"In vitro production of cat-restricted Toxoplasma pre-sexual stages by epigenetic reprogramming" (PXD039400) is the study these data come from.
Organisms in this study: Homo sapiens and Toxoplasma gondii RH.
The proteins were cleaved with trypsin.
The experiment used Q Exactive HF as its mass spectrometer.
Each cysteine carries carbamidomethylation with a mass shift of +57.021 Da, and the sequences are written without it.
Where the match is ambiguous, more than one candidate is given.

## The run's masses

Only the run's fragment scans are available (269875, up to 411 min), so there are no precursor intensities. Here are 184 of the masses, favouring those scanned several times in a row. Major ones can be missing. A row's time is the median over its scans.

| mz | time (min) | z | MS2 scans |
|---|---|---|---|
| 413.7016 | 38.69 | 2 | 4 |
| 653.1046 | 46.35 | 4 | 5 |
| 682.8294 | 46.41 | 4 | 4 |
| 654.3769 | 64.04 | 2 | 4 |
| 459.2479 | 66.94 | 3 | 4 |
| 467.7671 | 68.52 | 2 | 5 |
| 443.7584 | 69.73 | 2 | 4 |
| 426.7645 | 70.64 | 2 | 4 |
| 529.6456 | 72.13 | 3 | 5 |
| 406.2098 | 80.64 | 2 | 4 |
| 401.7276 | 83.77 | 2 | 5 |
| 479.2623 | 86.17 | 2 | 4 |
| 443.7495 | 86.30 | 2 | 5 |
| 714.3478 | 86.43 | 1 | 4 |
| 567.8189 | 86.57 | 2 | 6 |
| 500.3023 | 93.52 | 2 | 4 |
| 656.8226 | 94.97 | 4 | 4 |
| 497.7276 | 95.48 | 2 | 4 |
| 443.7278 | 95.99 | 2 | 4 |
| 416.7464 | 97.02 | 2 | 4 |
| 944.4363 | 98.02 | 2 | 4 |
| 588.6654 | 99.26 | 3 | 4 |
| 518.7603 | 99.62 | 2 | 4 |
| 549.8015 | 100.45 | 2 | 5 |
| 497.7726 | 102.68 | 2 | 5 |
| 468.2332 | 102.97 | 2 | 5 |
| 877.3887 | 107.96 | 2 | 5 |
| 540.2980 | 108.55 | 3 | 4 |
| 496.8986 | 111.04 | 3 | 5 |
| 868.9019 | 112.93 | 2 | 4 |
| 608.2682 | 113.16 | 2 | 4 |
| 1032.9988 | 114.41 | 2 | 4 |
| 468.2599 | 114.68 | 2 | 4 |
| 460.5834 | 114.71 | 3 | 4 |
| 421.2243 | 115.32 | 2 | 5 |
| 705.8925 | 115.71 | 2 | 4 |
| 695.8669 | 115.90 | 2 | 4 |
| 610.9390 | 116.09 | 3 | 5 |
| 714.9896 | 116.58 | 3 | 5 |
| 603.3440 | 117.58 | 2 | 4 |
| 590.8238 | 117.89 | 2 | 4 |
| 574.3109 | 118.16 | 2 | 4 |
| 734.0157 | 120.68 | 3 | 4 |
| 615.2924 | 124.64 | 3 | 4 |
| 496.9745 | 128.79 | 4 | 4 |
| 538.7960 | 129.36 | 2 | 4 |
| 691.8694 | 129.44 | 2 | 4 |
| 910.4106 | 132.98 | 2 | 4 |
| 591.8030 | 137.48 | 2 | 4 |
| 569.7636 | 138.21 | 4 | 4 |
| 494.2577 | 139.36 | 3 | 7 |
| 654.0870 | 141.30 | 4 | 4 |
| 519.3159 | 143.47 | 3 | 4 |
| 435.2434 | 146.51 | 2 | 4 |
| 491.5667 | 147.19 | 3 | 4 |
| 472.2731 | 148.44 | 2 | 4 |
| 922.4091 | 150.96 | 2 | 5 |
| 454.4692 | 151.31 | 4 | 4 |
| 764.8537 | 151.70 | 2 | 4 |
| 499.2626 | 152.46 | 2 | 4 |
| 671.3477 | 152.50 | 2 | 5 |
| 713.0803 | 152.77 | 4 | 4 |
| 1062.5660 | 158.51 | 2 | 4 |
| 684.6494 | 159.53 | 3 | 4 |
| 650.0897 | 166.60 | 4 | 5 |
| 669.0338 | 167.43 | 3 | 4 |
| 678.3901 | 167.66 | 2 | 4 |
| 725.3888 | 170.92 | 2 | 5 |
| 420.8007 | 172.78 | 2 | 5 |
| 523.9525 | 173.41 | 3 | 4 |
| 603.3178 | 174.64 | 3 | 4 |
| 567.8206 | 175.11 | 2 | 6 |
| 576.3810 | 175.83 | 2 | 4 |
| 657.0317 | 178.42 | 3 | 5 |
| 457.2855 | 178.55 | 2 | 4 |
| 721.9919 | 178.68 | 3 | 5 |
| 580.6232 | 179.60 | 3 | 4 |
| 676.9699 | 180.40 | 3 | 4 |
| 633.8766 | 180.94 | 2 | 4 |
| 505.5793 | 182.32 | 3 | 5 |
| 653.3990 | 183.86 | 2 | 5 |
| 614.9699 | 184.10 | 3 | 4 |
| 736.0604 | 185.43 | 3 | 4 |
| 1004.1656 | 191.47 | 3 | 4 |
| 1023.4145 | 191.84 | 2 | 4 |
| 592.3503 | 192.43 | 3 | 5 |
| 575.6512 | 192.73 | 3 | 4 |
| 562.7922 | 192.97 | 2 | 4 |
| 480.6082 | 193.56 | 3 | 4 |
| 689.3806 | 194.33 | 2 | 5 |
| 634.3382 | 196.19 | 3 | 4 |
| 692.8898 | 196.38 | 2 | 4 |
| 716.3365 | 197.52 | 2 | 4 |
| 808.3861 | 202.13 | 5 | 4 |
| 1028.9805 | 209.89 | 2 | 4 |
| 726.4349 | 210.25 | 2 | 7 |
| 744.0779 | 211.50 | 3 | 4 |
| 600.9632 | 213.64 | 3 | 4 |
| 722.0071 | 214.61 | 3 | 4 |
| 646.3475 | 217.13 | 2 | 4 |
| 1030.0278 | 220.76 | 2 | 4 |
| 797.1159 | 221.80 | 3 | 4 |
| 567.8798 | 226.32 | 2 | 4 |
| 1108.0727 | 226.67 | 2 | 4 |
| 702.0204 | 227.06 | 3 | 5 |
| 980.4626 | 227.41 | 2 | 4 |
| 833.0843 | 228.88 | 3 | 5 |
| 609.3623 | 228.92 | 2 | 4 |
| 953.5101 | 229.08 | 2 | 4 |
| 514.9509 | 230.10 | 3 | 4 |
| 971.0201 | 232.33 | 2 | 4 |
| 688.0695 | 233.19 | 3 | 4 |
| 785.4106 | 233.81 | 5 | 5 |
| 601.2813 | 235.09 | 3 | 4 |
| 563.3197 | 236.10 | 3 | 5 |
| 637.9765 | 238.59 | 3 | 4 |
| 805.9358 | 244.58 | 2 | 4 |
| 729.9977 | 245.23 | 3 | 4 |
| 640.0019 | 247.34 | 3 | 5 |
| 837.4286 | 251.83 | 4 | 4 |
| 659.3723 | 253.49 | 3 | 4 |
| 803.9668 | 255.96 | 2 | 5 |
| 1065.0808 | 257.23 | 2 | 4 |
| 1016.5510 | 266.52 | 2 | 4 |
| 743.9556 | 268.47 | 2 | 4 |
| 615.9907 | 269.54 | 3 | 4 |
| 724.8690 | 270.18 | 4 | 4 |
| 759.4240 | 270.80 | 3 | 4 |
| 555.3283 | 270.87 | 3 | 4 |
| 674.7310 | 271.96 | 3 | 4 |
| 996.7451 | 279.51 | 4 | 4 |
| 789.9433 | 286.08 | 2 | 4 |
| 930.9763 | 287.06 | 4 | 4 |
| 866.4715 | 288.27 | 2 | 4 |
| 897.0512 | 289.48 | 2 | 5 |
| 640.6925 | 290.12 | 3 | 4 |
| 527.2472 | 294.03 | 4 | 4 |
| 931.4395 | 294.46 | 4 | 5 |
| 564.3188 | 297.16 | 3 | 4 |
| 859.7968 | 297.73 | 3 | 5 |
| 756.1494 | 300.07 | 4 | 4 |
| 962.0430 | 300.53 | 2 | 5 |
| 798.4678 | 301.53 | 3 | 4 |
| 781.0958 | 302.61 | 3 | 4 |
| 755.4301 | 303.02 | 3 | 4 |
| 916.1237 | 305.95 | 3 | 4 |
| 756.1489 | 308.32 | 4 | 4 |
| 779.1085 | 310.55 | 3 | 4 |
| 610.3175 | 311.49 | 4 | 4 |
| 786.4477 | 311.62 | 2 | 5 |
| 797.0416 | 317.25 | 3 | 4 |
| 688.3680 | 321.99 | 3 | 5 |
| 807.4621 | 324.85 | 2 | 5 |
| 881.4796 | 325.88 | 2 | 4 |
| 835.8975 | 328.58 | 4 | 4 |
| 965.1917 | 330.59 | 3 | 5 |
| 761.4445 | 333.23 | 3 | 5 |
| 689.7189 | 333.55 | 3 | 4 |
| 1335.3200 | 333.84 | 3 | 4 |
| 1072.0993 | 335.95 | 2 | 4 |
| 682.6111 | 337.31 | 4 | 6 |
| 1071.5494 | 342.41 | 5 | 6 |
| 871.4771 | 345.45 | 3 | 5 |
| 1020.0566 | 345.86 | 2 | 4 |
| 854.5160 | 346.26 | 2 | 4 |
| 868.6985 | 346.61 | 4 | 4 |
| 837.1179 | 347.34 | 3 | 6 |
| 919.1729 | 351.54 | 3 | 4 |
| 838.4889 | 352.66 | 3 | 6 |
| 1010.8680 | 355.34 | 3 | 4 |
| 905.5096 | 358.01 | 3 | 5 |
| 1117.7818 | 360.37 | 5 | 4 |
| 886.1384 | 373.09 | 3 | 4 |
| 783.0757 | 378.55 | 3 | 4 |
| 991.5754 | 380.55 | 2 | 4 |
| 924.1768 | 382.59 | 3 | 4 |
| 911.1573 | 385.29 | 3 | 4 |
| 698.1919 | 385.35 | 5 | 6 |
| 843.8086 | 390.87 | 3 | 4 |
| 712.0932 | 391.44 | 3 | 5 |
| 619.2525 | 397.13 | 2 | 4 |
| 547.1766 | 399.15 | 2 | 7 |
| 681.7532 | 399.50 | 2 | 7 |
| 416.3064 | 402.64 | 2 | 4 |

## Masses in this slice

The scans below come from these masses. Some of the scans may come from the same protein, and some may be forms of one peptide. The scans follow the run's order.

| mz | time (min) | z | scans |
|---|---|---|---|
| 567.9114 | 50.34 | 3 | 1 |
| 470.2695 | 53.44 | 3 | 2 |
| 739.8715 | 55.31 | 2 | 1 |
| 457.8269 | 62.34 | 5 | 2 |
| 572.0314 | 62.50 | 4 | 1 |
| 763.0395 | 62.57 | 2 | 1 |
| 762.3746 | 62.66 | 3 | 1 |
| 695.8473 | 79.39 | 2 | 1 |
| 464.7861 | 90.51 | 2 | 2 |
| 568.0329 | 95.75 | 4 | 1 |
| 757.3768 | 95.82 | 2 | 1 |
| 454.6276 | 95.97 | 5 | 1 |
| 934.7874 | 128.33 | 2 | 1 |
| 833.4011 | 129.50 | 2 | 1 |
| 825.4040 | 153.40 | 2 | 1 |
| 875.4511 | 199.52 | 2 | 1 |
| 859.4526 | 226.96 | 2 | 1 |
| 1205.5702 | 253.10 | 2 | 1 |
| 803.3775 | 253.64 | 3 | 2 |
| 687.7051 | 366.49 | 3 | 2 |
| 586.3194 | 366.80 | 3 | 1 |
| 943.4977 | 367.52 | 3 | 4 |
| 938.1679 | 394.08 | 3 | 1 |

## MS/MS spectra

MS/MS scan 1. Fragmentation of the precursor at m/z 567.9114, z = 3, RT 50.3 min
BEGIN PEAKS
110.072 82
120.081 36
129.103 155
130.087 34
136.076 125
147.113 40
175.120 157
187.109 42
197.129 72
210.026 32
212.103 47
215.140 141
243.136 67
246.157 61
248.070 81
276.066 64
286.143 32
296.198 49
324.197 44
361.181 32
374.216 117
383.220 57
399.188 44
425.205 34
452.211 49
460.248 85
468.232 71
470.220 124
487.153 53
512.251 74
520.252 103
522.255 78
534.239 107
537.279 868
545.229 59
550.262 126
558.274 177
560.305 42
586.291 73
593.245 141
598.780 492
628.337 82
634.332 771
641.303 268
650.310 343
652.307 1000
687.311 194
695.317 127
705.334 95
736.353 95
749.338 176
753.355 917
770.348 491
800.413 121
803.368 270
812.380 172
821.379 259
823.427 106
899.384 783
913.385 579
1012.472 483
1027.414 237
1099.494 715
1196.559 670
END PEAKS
Fragment assignments: 175.12 = y1 +R, 383.22 = y3 +AH, 512.25 = y4 +E, 641.30 = y5 +E, 770.35 = y6 +E, 899.38 = y7 +E, 1012.47 = y8 +L, 1099.49 = y9 +S, 550.26 = y9(2+), 1196.56 = y10 +P, 598.78 = y10(2+), 452.21 = y12(3+) +SA, 276.07 = b2 +DC, 487.15 = b5-18, 913.39 = b9-18, 248.07 = a2, 110.07 = imm. H
Match: DCASAPSLEEEEAHR with an M+1 precursor - 0.98
Source protein: Protein phosphatase 2C domain-containing protein (TGVEG_224240, V4ZEM1, Toxoplasma gondii)

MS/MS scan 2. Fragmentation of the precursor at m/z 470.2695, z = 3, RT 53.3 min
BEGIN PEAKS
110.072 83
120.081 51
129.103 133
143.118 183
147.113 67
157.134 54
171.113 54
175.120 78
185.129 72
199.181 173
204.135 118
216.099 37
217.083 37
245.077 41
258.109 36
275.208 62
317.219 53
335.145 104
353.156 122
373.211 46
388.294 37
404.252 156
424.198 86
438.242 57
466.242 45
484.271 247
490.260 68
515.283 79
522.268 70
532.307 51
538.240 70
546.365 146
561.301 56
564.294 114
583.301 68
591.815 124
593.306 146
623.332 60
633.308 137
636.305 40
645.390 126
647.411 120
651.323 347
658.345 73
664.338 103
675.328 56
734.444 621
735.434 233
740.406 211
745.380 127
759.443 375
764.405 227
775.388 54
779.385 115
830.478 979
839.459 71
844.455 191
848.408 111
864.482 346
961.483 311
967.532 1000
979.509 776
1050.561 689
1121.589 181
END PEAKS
Fragment assignments: 147.11 = y1 +K, 204.14 = y2 +G, 317.22 = y3 +L, 404.25 = y4 +S, 532.31 = y5 +Q, 645.39 = y6 +I, 759.44 = y7 +N, 830.48 = y8 +A, 967.53 = y9 +H, 484.27 = y9(2+), 591.82 = y11(2+) +SQ, 764.41 = b7, 129.10 = y1-18, 515.28 = y5-17, 583.30 = y11-17(2+), 623.33 = b12-17(2+), 199.18 = a2, 335.15 = internal SQH-18, 353.16 = internal SQH, 424.20 = internal SQHA, 466.24 = internal ISQH, 110.07 = imm. H
Match: IISQHANIQSLGK - 0.99
Source protein: Eukaryotic translation initiation factor 3 subunit 10, putative (BN1205_047740, B9PUT9, Toxoplasma gondii)

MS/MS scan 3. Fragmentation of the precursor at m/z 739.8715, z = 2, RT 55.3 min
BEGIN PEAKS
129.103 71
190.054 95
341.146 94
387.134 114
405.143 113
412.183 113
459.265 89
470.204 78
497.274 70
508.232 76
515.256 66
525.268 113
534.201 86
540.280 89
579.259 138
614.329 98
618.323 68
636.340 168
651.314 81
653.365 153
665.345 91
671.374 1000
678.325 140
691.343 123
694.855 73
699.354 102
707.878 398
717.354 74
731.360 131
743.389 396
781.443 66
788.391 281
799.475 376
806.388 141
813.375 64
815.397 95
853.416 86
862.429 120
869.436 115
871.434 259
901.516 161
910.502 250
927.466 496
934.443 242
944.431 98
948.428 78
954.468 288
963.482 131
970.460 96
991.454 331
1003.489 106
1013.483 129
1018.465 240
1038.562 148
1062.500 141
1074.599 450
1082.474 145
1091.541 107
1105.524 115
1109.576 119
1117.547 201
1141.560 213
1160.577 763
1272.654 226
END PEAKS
Fragment assignments: 671.37 = y6, 799.48 = y7 +K, 1074.60 = y9 +FQ, 190.05 = b1 +(ac)-M(ox), 405.14 = b3 +QS, 129.10 = y1-18, 653.37 = y6-18, 910.50 = y8-17, 1272.65 = y11-17, 636.34 = y11-18(2+), 341.15 = b3-64, 387.13 = b3-18, 534.20 = b4-18, 970.46 = b8-64, 731.36 = p-17(2+), 412.18 = internal PENA, 525.27 = internal PENAL
Match: (ac)-M(ox)QSFQKPENALK - 0.90
Source protein: Eukaryotic translation initiation factor 3 subunit 10, putative (BN1205_047740, B9PUT9, Toxoplasma gondii)

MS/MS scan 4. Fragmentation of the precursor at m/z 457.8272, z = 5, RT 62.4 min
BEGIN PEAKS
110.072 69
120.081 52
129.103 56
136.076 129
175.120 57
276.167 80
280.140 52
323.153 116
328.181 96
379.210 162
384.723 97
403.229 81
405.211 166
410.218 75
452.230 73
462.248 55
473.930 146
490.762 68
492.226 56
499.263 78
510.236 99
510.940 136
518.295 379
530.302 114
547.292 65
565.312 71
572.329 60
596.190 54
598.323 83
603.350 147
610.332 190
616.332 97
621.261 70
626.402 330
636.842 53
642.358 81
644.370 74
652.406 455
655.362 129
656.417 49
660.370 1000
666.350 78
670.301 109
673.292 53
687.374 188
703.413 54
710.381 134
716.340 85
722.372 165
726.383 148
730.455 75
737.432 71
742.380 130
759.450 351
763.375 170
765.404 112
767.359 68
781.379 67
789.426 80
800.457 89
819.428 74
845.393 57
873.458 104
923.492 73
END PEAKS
Fragment assignments: 175.12 = y1 +R, 276.17 = y2 +T, 405.21 = y3 +E, 518.30 = y4 +L, 328.18 = y5(2+) +H, 384.72 = y6(2+) +L, 490.76 = y8(2+) +PD, 510.24 = b4, 673.29 = b5 +Y, 492.23 = b4-18, 110.07 = imm. H, 136.08 = imm. Y
Match: HKEDYESLM(ox)RPDLHLETR - 0.99
Source protein: Eukaryotic translation initiation factor 3 subunit 10, putative (BN1205_047740, B9PUT9, Toxoplasma gondii)

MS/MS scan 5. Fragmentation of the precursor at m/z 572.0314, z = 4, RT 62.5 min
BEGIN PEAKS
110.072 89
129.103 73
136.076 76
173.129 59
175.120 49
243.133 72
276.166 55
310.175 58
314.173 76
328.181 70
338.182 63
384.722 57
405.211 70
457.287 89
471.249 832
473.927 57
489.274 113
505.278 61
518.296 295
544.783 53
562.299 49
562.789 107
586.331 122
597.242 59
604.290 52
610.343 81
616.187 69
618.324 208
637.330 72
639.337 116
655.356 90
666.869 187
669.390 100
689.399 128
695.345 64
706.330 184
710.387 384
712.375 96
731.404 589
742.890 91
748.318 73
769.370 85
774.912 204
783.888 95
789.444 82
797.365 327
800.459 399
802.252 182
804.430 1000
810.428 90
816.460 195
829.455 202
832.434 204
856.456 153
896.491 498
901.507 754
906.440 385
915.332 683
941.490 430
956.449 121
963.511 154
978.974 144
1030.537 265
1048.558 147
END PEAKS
Same neutral mass as scan 4, at another charge and at about the same time. Shared peaks include that scan's y1, y2, y3, y4, y5(2+) and y6(2+).
Fragment assignments: 175.12 = y1 +R, 276.17 = y2 +T, 405.21 = y3 +E, 518.30 = y4 +L, 655.36 = y5 +H, 328.18 = y5(2+), 384.72 = y6(2+) +L, 110.07 = imm. H, 136.08 = imm. Y
Match: HKEDYESLM(ox)RPDLHLETR - 0.90
Source protein: Eukaryotic translation initiation factor 3 subunit 10, putative (BN1205_047740, B9PUT9, Toxoplasma gondii)

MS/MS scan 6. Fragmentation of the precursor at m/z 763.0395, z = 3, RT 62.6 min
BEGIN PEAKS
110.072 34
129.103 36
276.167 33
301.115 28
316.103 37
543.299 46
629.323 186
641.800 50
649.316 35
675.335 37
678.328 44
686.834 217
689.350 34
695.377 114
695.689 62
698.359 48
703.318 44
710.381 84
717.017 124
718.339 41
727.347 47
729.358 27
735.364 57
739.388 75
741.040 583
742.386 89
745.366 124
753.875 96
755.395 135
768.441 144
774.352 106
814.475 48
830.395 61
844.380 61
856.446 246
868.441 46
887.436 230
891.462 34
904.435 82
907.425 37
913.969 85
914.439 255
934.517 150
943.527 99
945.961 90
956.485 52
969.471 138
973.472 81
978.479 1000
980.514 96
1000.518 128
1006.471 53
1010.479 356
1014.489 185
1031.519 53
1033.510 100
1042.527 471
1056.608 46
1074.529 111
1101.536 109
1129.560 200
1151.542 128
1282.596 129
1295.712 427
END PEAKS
Fragment assignments: 276.17 = y2 +TR, 768.44 = y6, 980.51 = y8 +PD, 742.39 = y12(2+), 945.96 = y15(2+) +DYE, 1010.48 = y16(2+) +E, 1074.53 = y17(2+) +K, 978.48 = y16-64(2+), 1042.53 = y17-64(2+), 741.04 = p-64(3+), 110.07 = imm. H
Match: HKEDYESLM(ox)RPDLHLETR with an M+2 precursor - 0.85
Source protein: Eukaryotic translation initiation factor 3 subunit 10, putative (BN1205_047740, B9PUT9, Toxoplasma gondii)

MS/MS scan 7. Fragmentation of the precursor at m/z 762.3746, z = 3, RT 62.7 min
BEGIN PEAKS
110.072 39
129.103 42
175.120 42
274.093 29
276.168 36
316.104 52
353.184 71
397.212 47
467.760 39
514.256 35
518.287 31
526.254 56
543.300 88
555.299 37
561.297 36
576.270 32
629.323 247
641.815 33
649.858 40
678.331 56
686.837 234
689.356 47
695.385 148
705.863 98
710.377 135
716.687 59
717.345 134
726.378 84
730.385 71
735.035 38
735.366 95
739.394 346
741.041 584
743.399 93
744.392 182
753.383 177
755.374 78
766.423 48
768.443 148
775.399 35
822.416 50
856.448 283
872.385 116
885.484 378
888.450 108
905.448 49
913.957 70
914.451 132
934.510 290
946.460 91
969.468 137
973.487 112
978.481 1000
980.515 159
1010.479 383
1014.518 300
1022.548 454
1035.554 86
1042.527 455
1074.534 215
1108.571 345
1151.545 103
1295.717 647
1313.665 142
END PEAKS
Same neutral mass as scan 4, at another charge and at about the same time. Recurring here: scan 4's y1, y2 and y4.
Fragment assignments: 175.12 = y1 +R, 276.17 = y2 +T, 518.29 = y4 +LE, 768.44 = y6 +LH, 980.52 = y8 +PD, 888.45 = y14(2+), 1010.48 = y16(2+) +ED, 1074.53 = y17(2+) +K, 716.69 = y17(3+), 856.45 = y14-64(2+), 978.48 = y16-64(2+), 1042.53 = y17-64(2+), 741.04 = p-64(3+), 110.07 = imm. H
Match: HKEDYESLM(ox)RPDLHLETR - 0.90
Source protein: Eukaryotic translation initiation factor 3 subunit 10, putative (BN1205_047740, B9PUT9, Toxoplasma gondii)

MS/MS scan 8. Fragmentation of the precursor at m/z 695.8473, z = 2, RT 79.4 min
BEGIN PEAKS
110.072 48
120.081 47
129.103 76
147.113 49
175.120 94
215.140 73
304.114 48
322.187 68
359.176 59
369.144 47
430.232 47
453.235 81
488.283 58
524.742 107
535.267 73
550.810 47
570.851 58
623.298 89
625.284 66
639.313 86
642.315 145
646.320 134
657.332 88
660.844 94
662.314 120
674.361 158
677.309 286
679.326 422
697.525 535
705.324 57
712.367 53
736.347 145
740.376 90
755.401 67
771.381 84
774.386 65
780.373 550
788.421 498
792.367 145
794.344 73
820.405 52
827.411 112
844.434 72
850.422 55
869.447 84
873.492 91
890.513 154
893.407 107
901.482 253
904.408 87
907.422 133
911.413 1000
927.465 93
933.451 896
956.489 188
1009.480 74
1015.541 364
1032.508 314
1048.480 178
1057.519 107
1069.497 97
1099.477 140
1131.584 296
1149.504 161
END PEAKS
Fragment assignments: 175.12 = y1 +R, 535.27 = y4 +VCT, 933.45 = y8, 1032.51 = y9 +V, 1131.58 = y10 +V, 359.18 = b3 +VCV
Match: VCVVPSVDVCTR - 0.99
Source protein: Protein phosphatase 2C domain-containing protein (TGVEG_224240, V4ZEM1, Toxoplasma gondii)
Apparently also in the isolation window: TSDANINWNNLK, 2+, precursor 695.34. Ions: 147.11 = y1, 304.11 = b3, 488.28 = y4, 674.36 = y5, 1015.54 = y8

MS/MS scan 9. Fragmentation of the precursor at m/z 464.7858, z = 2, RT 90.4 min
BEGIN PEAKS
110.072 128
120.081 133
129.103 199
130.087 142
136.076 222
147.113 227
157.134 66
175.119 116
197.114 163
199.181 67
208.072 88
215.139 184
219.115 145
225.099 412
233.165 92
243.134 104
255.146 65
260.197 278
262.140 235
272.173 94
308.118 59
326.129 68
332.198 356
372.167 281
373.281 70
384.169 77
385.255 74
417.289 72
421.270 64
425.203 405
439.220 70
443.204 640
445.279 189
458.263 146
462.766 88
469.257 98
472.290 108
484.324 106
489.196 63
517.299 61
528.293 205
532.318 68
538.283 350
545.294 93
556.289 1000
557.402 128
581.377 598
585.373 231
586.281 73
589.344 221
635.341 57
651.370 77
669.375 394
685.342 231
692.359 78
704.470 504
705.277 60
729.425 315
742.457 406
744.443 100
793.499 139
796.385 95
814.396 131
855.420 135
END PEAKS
Fragment assignments: 147.11 = y1 +K, 260.20 = y2 +L, 373.28 = y3 +I, 557.40 = y5 +AL, 704.47 = y6 +F, 421.27 = y7(2+) +H, 225.10 = b2 +SH, 372.17 = b3 +F, 443.20 = b4 +A, 556.29 = b5 +L, 669.38 = b6 +I, 129.10 = y1-18, 130.09 = y1-17, 538.28 = b5-18, 528.29 = a5, 219.12 = internal FA, 332.20 = internal FAL, 445.28 = internal FALI, 469.26 = internal HFAL, 110.07 = imm. H, 120.08 = imm. F
Match: SHFALILK - 0.99
Source protein: Eukaryotic translation initiation factor 3 subunit 10, putative (BN1205_047740, B9PUT9, Toxoplasma gondii)

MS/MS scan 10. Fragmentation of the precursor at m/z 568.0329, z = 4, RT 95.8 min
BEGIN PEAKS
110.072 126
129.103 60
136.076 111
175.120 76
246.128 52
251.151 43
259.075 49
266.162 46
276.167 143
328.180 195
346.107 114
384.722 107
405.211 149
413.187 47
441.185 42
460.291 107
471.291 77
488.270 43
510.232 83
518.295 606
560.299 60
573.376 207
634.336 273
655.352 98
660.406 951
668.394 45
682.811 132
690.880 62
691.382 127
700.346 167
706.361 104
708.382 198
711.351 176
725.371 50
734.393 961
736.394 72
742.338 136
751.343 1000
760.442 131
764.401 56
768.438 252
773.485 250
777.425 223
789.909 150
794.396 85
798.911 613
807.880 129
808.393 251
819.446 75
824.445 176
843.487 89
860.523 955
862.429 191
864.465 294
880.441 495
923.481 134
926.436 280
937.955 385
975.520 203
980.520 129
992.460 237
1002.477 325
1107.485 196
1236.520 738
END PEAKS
Relative to scan 5, the neutral mass is about 15.99 Da lighter. The peaks in common include that scan's y1, y2, y3, y4, y5, y5(2+) and y6(2+).
Fragment assignments: 175.12 = y1 +R, 276.17 = y2 +T, 405.21 = y3 +E, 518.30 = y4 +L, 655.35 = y5 +H, 328.18 = y5(2+), 768.44 = y6 +L, 384.72 = y6(2+), 980.52 = y8 +PD, 634.34 = y10(2+) +MR, 690.88 = y11(2+) +L, 734.39 = y12(2+) +S, 798.91 = y13(2+) +E, 880.44 = y14(2+) +Y, 937.96 = y15(2+) +D, 1002.48 = y16(2+) +E, 711.35 = y17(3+) +K, 266.16 = b2 +HK, 510.23 = b4 +ED, 751.34 = b12(2+), 807.88 = b13(2+) +L, 560.30 = y9-17(2+), 789.91 = y13-18(2+), 742.34 = b12-18(2+), 251.15 = internal LH, 110.07 = imm. H, 136.08 = imm. Y
Match: HKEDYESLMRPDLHLETR - 0.99
Source protein: Eukaryotic translation initiation factor 3 subunit 10, putative (BN1205_047740, B9PUT9, Toxoplasma gondii)

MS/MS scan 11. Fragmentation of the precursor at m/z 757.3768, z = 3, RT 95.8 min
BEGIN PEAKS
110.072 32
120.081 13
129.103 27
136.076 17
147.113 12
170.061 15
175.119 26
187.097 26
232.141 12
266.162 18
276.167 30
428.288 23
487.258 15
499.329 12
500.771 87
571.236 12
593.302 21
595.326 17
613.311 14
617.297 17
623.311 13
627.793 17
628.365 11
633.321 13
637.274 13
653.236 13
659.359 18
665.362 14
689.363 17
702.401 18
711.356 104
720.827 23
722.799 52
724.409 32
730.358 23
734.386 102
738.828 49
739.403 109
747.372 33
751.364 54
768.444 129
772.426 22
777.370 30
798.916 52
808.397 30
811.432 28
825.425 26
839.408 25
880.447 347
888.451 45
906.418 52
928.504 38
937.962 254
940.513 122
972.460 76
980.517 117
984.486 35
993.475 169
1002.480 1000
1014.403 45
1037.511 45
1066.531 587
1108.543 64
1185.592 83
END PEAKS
Fragment assignments: 175.12 = y1 +R, 276.17 = y2 +T, 768.44 = y6, 980.52 = y8 +PD, 734.39 = y12(2+), 798.92 = y13(2+) +E, 880.45 = y14(2+) +Y, 937.96 = y15(2+) +D, 1002.48 = y16(2+) +E, 1066.53 = y17(2+) +K, 711.36 = y17(3+), 266.16 = b2 +HK, 993.48 = y16-18(2+), 751.36 = p-17(3+), 110.07 = imm. H, 136.08 = imm. Y
Match: HKEDYESLMRPDLHLETR with an M+1 precursor - 0.99
Source protein: Eukaryotic translation initiation factor 3 subunit 10, putative (BN1205_047740, B9PUT9, Toxoplasma gondii)

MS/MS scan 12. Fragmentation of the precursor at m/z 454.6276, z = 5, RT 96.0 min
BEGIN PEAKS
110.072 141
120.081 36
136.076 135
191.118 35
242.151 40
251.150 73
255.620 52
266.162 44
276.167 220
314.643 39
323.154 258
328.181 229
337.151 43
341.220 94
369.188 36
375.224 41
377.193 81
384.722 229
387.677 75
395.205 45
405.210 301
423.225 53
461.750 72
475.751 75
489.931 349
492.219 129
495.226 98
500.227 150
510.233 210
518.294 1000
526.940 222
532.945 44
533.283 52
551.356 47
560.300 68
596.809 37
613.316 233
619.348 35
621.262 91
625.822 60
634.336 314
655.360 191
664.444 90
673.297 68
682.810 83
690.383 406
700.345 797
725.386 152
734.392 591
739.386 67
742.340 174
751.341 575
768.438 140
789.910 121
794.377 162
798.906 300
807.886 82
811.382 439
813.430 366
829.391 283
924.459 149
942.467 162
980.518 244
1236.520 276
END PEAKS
Same neutral mass as scan 10, in a different charge state and at about the same time. Shared peaks include that scan's y4, y5, y5(2+), y6, y6(2+), y8, y10(2+) and y12(2+).
Fragment assignments: 276.17 = y2 +TR, 405.21 = y3 +E, 518.29 = y4 +L, 655.36 = y5 +H, 328.18 = y5(2+), 768.44 = y6 +L, 384.72 = y6(2+), 980.52 = y8 +PD, 634.34 = y10(2+) +MR, 423.23 = y10(3+), 734.39 = y12(2+) +SL, 489.93 = y12(3+), 532.95 = y13(3+) +E, 266.16 = b2 +HK, 395.21 = b3 +E, 510.23 = b4 +D, 255.62 = b4(2+), 673.30 = b5 +Y, 337.15 = b5(2+), 751.34 = b12(2+), 807.89 = b13(2+) +L, 560.30 = y9-17(2+), 625.82 = y10-17(2+), 725.39 = y12-18(2+), 789.91 = y13-18(2+), 377.19 = b3-18, 492.22 = b4-18, 742.34 = b12-18(2+), 251.15 = internal LH, 369.19 = internal RPD, 500.23 = internal MRPD, 110.07 = imm. H, 136.08 = imm. Y, 533.28 = y13(3+) 13C
Match: HKEDYESLMRPDLHLETR - 0.99
Source protein: Eukaryotic translation initiation factor 3 subunit 10, putative (BN1205_047740, B9PUT9, Toxoplasma gondii)

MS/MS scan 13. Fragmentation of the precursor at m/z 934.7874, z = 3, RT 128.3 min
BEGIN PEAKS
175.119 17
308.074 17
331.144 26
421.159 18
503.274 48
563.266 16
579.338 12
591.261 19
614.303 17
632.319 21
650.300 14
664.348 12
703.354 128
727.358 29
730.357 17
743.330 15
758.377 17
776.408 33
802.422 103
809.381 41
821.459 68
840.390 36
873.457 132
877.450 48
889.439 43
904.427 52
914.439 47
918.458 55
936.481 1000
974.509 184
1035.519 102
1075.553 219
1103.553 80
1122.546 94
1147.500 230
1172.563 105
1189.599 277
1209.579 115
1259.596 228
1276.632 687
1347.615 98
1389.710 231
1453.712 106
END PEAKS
Fragment assignments: 175.12 = y1 +R, 776.41 = y7, 877.45 = y8 +T, 1035.52 = y10 +GT, 1122.55 = y11 +S, 1209.58 = y12 +S, 1453.71 = y14 +PF, 727.36 = y14(2+), 904.43 = b8, 1147.50 = b10 +QD, 1347.62 = b12 +IS
Match: IRGEGFEDQDISPFSSGTTACTAVVR with an M+2 precursor - 0.90
Source protein: Protein phosphatase 2C domain-containing protein (TGVEG_224240, V4ZEM1, Toxoplasma gondii)

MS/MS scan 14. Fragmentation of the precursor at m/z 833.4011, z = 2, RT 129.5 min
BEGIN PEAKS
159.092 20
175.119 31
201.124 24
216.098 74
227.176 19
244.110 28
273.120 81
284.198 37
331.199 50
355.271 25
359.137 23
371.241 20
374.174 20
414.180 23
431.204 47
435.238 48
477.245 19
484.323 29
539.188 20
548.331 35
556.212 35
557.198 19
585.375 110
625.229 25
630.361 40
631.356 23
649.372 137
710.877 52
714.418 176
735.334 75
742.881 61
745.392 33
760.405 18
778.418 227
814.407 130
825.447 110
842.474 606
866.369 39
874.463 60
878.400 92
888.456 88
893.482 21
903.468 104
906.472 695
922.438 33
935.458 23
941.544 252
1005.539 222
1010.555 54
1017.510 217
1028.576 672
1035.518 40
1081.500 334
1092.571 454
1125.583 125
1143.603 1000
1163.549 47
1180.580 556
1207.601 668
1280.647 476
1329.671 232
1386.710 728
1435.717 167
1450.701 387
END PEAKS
Fragment assignments: 175.12 = y1 +R, 435.24 = y3 +M(ox)I, 649.37 = y5 +TI, 778.42 = y6 +E, 906.47 = y7 +Q, 1005.54 = y8 +V, 1092.57 = y9 +S, 1207.60 = y10 +D, 1450.70 = y12 +GW, 216.10 = b2 +SQ, 273.12 = b3 +G, 371.24 = y3-64, 484.32 = y4-64, 585.38 = y5-64, 631.36 = y5-18, 714.42 = y6-64, 760.41 = y6-18, 842.47 = y7-64, 888.46 = y7-18, 941.54 = y8-64, 1028.58 = y9-64, 1143.60 = y10-64, 1386.71 = y12-64, 556.21 = b5-18, 557.20 = b5-17, 359.14 = internal GWD, 159.09 = imm. W
Match: SQGWDSVQETIM(ox)IR - 0.99
Source protein: Eukaryotic translation initiation factor 3 subunit 10, putative (BN1205_047740, B9PUT9, Toxoplasma gondii)

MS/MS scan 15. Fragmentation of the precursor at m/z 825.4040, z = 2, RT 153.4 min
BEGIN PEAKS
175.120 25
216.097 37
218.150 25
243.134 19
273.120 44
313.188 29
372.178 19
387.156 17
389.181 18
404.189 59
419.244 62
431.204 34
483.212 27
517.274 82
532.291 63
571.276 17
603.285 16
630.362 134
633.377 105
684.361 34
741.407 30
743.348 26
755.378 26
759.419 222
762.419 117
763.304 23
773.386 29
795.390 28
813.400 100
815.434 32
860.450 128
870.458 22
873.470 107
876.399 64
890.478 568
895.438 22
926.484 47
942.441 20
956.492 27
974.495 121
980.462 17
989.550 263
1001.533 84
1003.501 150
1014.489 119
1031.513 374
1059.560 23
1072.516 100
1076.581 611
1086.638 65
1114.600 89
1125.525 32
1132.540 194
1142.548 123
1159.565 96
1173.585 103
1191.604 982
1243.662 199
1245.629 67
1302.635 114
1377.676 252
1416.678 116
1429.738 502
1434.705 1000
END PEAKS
Compared with scan 14, this peptide measures about 15.99 Da lighter. Recurring here: scan 14's b2, b3 and y1. Shifted by that mass: scan 14's y3 to 419.24, y5 to 633.38, y6 to 762.42, y7 to 890.48, y8 to 989.55.
Fragment assignments: 175.12 = y1 +R, 419.24 = y3 +MI, 633.38 = y5 +TI, 762.42 = y6 +E, 890.48 = y7 +Q, 989.55 = y8 +V, 1076.58 = y9 +S, 1191.60 = y10 +D, 1377.68 = y11 +W, 1434.71 = y12 +G, 216.10 = b2 +SQ, 273.12 = b3 +G, 1059.56 = y9-17, 1173.59 = y10-18
Match: SQGWDSVQETIMIR - 0.99
Source protein: Eukaryotic translation initiation factor 3 subunit 10, putative (BN1205_047740, B9PUT9, Toxoplasma gondii)
Apparently also in the isolation window: IAQLEEELEEEQGNTELINDR, 3+, precursor 824.73. Ions: 313.19 = b3, 404.19 = y3, 517.27 = y4, 630.36 = y5, 684.36 = b6, 813.40 = b7, 860.45 = y7, 926.48 = b8, 974.50 = y8, 1031.51 = y9, 1159.57 = y10

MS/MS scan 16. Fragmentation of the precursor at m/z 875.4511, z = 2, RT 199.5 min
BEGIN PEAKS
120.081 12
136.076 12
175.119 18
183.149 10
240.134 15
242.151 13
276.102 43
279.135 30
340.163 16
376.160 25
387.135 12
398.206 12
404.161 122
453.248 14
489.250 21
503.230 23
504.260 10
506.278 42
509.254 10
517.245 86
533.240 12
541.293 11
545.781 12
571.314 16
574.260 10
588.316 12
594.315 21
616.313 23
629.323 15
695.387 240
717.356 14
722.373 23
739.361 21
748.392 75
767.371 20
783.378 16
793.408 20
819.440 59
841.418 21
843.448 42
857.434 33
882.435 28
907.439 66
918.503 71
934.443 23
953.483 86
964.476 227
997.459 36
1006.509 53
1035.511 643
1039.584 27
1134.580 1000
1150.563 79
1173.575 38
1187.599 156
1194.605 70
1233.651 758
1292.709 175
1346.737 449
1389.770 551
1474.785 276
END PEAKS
Fragment assignments: 175.12 = y1 +R, 506.28 = y3 +LW(diox), 964.48 = y7, 1035.51 = y8 +A, 1134.58 = y9 +V, 1233.65 = y10 +V, 1346.74 = y11 +L, 1474.79 = y12 +Q, 276.10 = b2 +M(ox)Q, 404.16 = b3 +Q, 517.25 = b4 +L, 616.31 = b5 +V, 489.25 = y3-17, 509.25 = y8-18(2+), 340.16 = b3-64, 387.14 = b3-17, 453.25 = b4-64, 588.32 = a5, 843.45 = p-64(2+), 242.15 = internal QL
Match: M(ox)QQLVVASELELW(diox)R - 0.90
Source protein: Eukaryotic translation initiation factor 3 subunit 10, putative (BN1205_047740, B9PUT9, Toxoplasma gondii)

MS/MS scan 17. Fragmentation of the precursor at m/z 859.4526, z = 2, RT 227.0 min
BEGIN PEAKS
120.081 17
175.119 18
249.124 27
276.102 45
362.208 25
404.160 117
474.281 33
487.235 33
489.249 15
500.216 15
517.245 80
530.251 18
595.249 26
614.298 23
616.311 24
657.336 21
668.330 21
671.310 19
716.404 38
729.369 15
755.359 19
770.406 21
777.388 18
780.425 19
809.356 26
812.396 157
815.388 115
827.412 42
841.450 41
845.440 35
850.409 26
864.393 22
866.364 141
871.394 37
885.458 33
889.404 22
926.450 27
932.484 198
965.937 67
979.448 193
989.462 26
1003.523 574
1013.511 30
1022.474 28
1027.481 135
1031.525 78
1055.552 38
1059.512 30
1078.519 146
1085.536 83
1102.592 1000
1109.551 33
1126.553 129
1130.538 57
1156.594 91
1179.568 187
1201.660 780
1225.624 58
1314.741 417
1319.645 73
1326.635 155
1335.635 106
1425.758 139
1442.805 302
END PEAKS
Compared with scan 16, this peptide measures about 32.00 Da lighter. Shared peaks include that scan's b2, b3, b4, b5 and y1. Moved by the same mass: that scan's y3 to 474.28, y7 to 932.48, y8 to 1003.52, y9 to 1102.59, y10 to 1201.66.
Fragment assignments: 175.12 = y1 +R, 474.28 = y3 +LW, 716.40 = y5 +LE, 932.48 = y7 +SE, 1003.52 = y8 +A, 1102.59 = y9 +V, 1201.66 = y10 +V, 1314.74 = y11 +L, 1442.81 = y12 +Q, 276.10 = b2 +M(ox)Q, 404.16 = b3 +Q, 517.25 = b4 +L, 616.31 = b5 +V, 500.22 = b4-17, 489.25 = a4
Match: M(ox)QQLVVASELELWR - 0.99
Source protein: Eukaryotic translation initiation factor 3 subunit 10, putative (BN1205_047740, B9PUT9, Toxoplasma gondii)

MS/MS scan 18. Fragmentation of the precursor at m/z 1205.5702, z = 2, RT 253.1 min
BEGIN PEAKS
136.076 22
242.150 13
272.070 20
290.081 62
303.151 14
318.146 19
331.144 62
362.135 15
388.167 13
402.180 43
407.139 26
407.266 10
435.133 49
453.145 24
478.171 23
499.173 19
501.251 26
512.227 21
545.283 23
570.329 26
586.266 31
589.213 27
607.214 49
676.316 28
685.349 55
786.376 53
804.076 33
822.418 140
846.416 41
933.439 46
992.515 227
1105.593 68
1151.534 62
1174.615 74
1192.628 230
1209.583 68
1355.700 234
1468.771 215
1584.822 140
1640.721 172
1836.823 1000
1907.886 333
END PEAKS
Fragment assignments: 407.27 = y3 +FLK, 570.33 = y4 +Y, 685.35 = y5 +D, 822.42 = y6 +H, 992.52 = y8 +GL, 1105.59 = y9 +L, 1192.63 = y10 +S, 1355.70 = y11 +Y, 1468.77 = y12 +L, 290.08 = b2 +EC, 453.15 = b3 +Y, 1174.62 = y10-18, 272.07 = b2-18, 435.13 = b3-18, 607.21 = b5-18, 136.08 = imm. Y
Match: ECYATAEDLYSLGLHDYFLK with an M+2 precursor - 0.99
Source protein: Eukaryotic translation initiation factor 3 subunit 10, putative (BN1205_047740, B9PUT9, Toxoplasma gondii)

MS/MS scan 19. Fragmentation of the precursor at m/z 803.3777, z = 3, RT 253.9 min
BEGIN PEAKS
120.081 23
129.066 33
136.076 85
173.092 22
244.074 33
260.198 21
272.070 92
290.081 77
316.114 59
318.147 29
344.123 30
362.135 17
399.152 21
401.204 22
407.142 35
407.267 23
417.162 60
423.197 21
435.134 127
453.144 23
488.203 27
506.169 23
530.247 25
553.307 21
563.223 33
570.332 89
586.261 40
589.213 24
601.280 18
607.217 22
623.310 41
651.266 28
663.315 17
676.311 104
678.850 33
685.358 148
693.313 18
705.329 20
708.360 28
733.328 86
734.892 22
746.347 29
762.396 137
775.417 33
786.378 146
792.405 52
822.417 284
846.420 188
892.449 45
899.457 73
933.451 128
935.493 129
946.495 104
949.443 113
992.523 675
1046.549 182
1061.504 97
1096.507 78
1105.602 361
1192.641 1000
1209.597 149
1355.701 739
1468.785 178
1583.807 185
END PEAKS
Fragment assignments: 260.20 = y2 +LK, 407.27 = y3 +F, 570.33 = y4 +Y, 685.36 = y5 +D, 822.42 = y6 +H, 935.49 = y7 +L, 992.52 = y8 +G, 1105.60 = y9 +L, 553.31 = y9(2+), 1192.64 = y10 +S, 1355.70 = y11 +Y, 1468.79 = y12 +L, 734.89 = y12(2+), 1583.81 = y13 +D, 792.41 = y13(2+), 892.45 = y15(2+) +AE, 290.08 = b2 +EC, 453.14 = b3 +Y, 272.07 = b2-18, 435.13 = b3-18, 506.17 = b4-18, 607.22 = b5-18, 173.09 = internal AT, 316.11 = internal AED, 417.16 = internal TAED, 423.20 = internal GLHD, 563.22 = internal HDYF, 120.08 = imm. F, 136.08 = imm. Y
Match: ECYATAEDLYSLGLHDYFLK - 0.99
Source protein: Eukaryotic translation initiation factor 3 subunit 10, putative (BN1205_047740, B9PUT9, Toxoplasma gondii)

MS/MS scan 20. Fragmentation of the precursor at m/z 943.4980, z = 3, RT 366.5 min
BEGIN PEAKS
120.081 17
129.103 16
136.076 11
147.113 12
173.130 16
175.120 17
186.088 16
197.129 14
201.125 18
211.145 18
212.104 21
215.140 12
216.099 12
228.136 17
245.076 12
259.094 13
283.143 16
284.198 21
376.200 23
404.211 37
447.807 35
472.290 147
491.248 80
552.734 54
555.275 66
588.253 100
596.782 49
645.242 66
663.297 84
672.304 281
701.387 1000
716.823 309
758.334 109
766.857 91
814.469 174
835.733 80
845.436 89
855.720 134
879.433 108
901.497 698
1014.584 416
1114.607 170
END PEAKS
Fragment assignments: 147.11 = y1 +K, 404.21 = y4 +GAE, 491.25 = y5 +S, 701.39 = y7 +PI, 814.47 = y8 +I, 901.50 = y9 +S, 1014.58 = y10 +L, 186.09 = b2 +NA, 645.24 = b6, 758.33 = b7 +L, 129.10 = y1-18, 173.13 = internal LS-28, 201.13 = internal LS, 211.15 = internal IP, 216.10 = internal SQ, 245.08 = internal ED, 284.20 = internal AVL, 555.28 = internal PISGAE
Match: NASQEDLQAM(ox)ASVAVLAVLSIPISGAEK - 0.90
Source protein: Eukaryotic translation initiation factor 3 subunit 10, putative (BN1205_047740, B9PUT9, Toxoplasma gondii)

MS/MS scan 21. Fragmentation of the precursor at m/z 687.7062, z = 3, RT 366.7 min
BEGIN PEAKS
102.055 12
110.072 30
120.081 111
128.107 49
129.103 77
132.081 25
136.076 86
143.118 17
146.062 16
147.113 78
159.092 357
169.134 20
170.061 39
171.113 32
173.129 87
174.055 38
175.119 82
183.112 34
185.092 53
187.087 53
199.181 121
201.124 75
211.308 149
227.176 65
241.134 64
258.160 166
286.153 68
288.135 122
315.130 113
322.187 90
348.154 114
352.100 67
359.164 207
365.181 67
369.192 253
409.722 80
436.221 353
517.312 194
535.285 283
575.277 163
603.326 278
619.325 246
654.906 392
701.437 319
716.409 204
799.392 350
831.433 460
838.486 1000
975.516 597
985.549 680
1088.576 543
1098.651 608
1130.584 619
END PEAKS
Fragment assignments: 147.11 = y1 +K, 517.31 = y4 +AWI, 701.44 = y6 +AL, 838.49 = y7 +H, 985.55 = y8 +F, 1098.65 = y9 +L, 201.12 = b2 +VT, 129.10 = y1-18, 183.11 = b2-18, 369.19 = b3-18, 173.13 = a2, 315.13 = internal AEN, 322.19 = internal HAL, 102.06 = imm. E, 110.07 = imm. H, 120.08 = imm. F, 136.08 = imm. Y, 159.09 = imm. W
Match: VTWVAENYLFHALAWIK - 0.90
Source protein: Eukaryotic translation initiation factor 3 subunit 10, putative (BN1205_047740, B9PUT9, Toxoplasma gondii)

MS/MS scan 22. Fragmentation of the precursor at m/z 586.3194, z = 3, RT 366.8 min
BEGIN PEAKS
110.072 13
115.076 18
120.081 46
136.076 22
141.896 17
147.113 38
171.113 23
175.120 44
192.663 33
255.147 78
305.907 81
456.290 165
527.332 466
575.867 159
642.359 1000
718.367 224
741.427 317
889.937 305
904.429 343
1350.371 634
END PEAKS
Fragment assignments: 175.12 = y1 +R, 456.29 = y4 +LAP, 527.33 = y5 +A, 642.36 = y6 +D, 741.43 = y7 +V, 718.37 = b6, 255.15 = y2-17, 171.11 = internal GL, 120.08 = imm. F
Match: SPCFLLQGLVDALAPR - 0.90
Source protein: Protein phosphatase 2C domain-containing protein (TGVEG_224240, V4ZEM1, Toxoplasma gondii)

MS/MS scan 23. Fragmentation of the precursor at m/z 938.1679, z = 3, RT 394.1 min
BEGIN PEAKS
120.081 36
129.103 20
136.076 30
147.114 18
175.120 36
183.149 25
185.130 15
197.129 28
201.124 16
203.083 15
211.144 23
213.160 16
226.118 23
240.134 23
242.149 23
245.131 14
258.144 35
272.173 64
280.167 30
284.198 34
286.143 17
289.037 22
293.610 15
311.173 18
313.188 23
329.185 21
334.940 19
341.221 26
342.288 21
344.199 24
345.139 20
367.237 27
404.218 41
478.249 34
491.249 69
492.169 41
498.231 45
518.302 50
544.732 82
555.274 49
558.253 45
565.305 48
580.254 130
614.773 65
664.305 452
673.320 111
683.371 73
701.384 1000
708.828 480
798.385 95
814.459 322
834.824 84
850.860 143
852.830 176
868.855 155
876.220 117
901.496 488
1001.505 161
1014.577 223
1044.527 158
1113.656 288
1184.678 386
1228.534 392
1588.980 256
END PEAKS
Against scan 20, the neutral mass is about 15.99 Da lighter. Recurring here: scan 20's y1, y4, y5, y7, y8, y9 and y10.
Fragment assignments: 147.11 = y1 +K, 404.22 = y4 +GAE, 491.25 = y5 +S, 701.38 = y7 +PI, 814.46 = y8 +I, 901.50 = y9 +S, 1014.58 = y10 +L, 1113.66 = y11 +V, 1184.68 = y12 +A, 129.10 = y1-18, 258.14 = y2-18, 329.19 = y3-18, 683.37 = y7-18, 1228.53 = b12-18, 183.15 = internal IP-28, 185.13 = internal LA, 201.12 = internal LS, 203.08 = internal AM, 211.14 = internal IP, 213.16 = internal VL, 242.15 = internal LQ, 284.20 = internal AVL, 313.19 = internal LQA, 345.14 = internal SQE, 555.27 = internal PISGAE
Match: NASQEDLQAMASVAVLAVLSIPISGAEK - 0.90
Source protein: Eukaryotic translation initiation factor 3 subunit 10, putative (BN1205_047740, B9PUT9, Toxoplasma gondii)

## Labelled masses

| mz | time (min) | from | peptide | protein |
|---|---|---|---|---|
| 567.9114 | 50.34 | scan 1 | DCASAPSLEEEEAHR with an M+1 precursor | Protein phosphatase 2C domain-containing protein (V4ZEM1) |
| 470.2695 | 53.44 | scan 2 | IISQHANIQSLGK | Eukaryotic translation initiation factor 3 subunit 10, putative (B9PUT9) |
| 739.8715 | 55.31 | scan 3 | (ac)-M(ox)QSFQKPENALK | Eukaryotic translation initiation factor 3 subunit 10, putative (B9PUT9) |
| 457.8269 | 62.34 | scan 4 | HKEDYESLM(ox)RPDLHLETR | Eukaryotic translation initiation factor 3 subunit 10, putative (B9PUT9) |
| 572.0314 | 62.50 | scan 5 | HKEDYESLM(ox)RPDLHLETR | Eukaryotic translation initiation factor 3 subunit 10, putative (B9PUT9) |
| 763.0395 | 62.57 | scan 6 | HKEDYESLM(ox)RPDLHLETR with an M+2 precursor | Eukaryotic translation initiation factor 3 subunit 10, putative (B9PUT9) |
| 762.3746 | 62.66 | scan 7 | HKEDYESLM(ox)RPDLHLETR | Eukaryotic translation initiation factor 3 subunit 10, putative (B9PUT9) |
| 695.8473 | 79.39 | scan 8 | VCVVPSVDVCTR | Protein phosphatase 2C domain-containing protein (V4ZEM1) |
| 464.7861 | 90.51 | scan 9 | SHFALILK | Eukaryotic translation initiation factor 3 subunit 10, putative (B9PUT9) |
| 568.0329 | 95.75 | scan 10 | HKEDYESLMRPDLHLETR | Eukaryotic translation initiation factor 3 subunit 10, putative (B9PUT9) |
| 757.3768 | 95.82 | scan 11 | HKEDYESLMRPDLHLETR with an M+1 precursor | Eukaryotic translation initiation factor 3 subunit 10, putative (B9PUT9) |
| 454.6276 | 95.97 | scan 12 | HKEDYESLMRPDLHLETR | Eukaryotic translation initiation factor 3 subunit 10, putative (B9PUT9) |
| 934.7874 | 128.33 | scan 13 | IRGEGFEDQDISPFSSGTTACTAVVR with an M+2 precursor | Protein phosphatase 2C domain-containing protein (V4ZEM1) |
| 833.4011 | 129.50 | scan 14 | SQGWDSVQETIM(ox)IR | Eukaryotic translation initiation factor 3 subunit 10, putative (B9PUT9) |
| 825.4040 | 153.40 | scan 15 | SQGWDSVQETIMIR | Eukaryotic translation initiation factor 3 subunit 10, putative (B9PUT9) |
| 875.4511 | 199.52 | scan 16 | M(ox)QQLVVASELELW(diox)R | Eukaryotic translation initiation factor 3 subunit 10, putative (B9PUT9) |
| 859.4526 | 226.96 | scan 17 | M(ox)QQLVVASELELWR | Eukaryotic translation initiation factor 3 subunit 10, putative (B9PUT9) |
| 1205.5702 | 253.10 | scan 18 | ECYATAEDLYSLGLHDYFLK with an M+2 precursor | Eukaryotic translation initiation factor 3 subunit 10, putative (B9PUT9) |
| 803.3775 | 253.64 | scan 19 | ECYATAEDLYSLGLHDYFLK | Eukaryotic translation initiation factor 3 subunit 10, putative (B9PUT9) |
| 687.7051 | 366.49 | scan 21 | VTWVAENYLFHALAWIK | Eukaryotic translation initiation factor 3 subunit 10, putative (B9PUT9) |
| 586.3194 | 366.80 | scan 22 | SPCFLLQGLVDALAPR | Protein phosphatase 2C domain-containing protein (V4ZEM1) |
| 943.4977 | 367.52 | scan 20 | NASQEDLQAM(ox)ASVAVLAVLSIPISGAEK | Eukaryotic translation initiation factor 3 subunit 10, putative (B9PUT9) |
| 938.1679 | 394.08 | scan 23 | NASQEDLQAMASVAVLAVLSIPISGAEK | Eukaryotic translation initiation factor 3 subunit 10, putative (B9PUT9) |

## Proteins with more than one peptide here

- Scans 1, 8, 13 and 22: 4 peptides of Protein phosphatase 2C domain-containing protein (TGVEG_224240, V4ZEM1, Toxoplasma gondii). These scans cover residues 163-177, 269-284, 738-749 and 818-843 of its 1089 residues.
- Scans 2, 3, 4, 5, 6, 7, 9, 10, 11, 12, 14, 15, 16, 17, 18, 19, 20, 21 and 23: 9 peptides of Eukaryotic translation initiation factor 3 subunit 10, putative (BN1205_047740, B9PUT9, Toxoplasma gondii). These scans cover residues 1-12, 41-54, 77-89, 216-223, 226-277, 307-323 and 334-361 of its 1033 residues.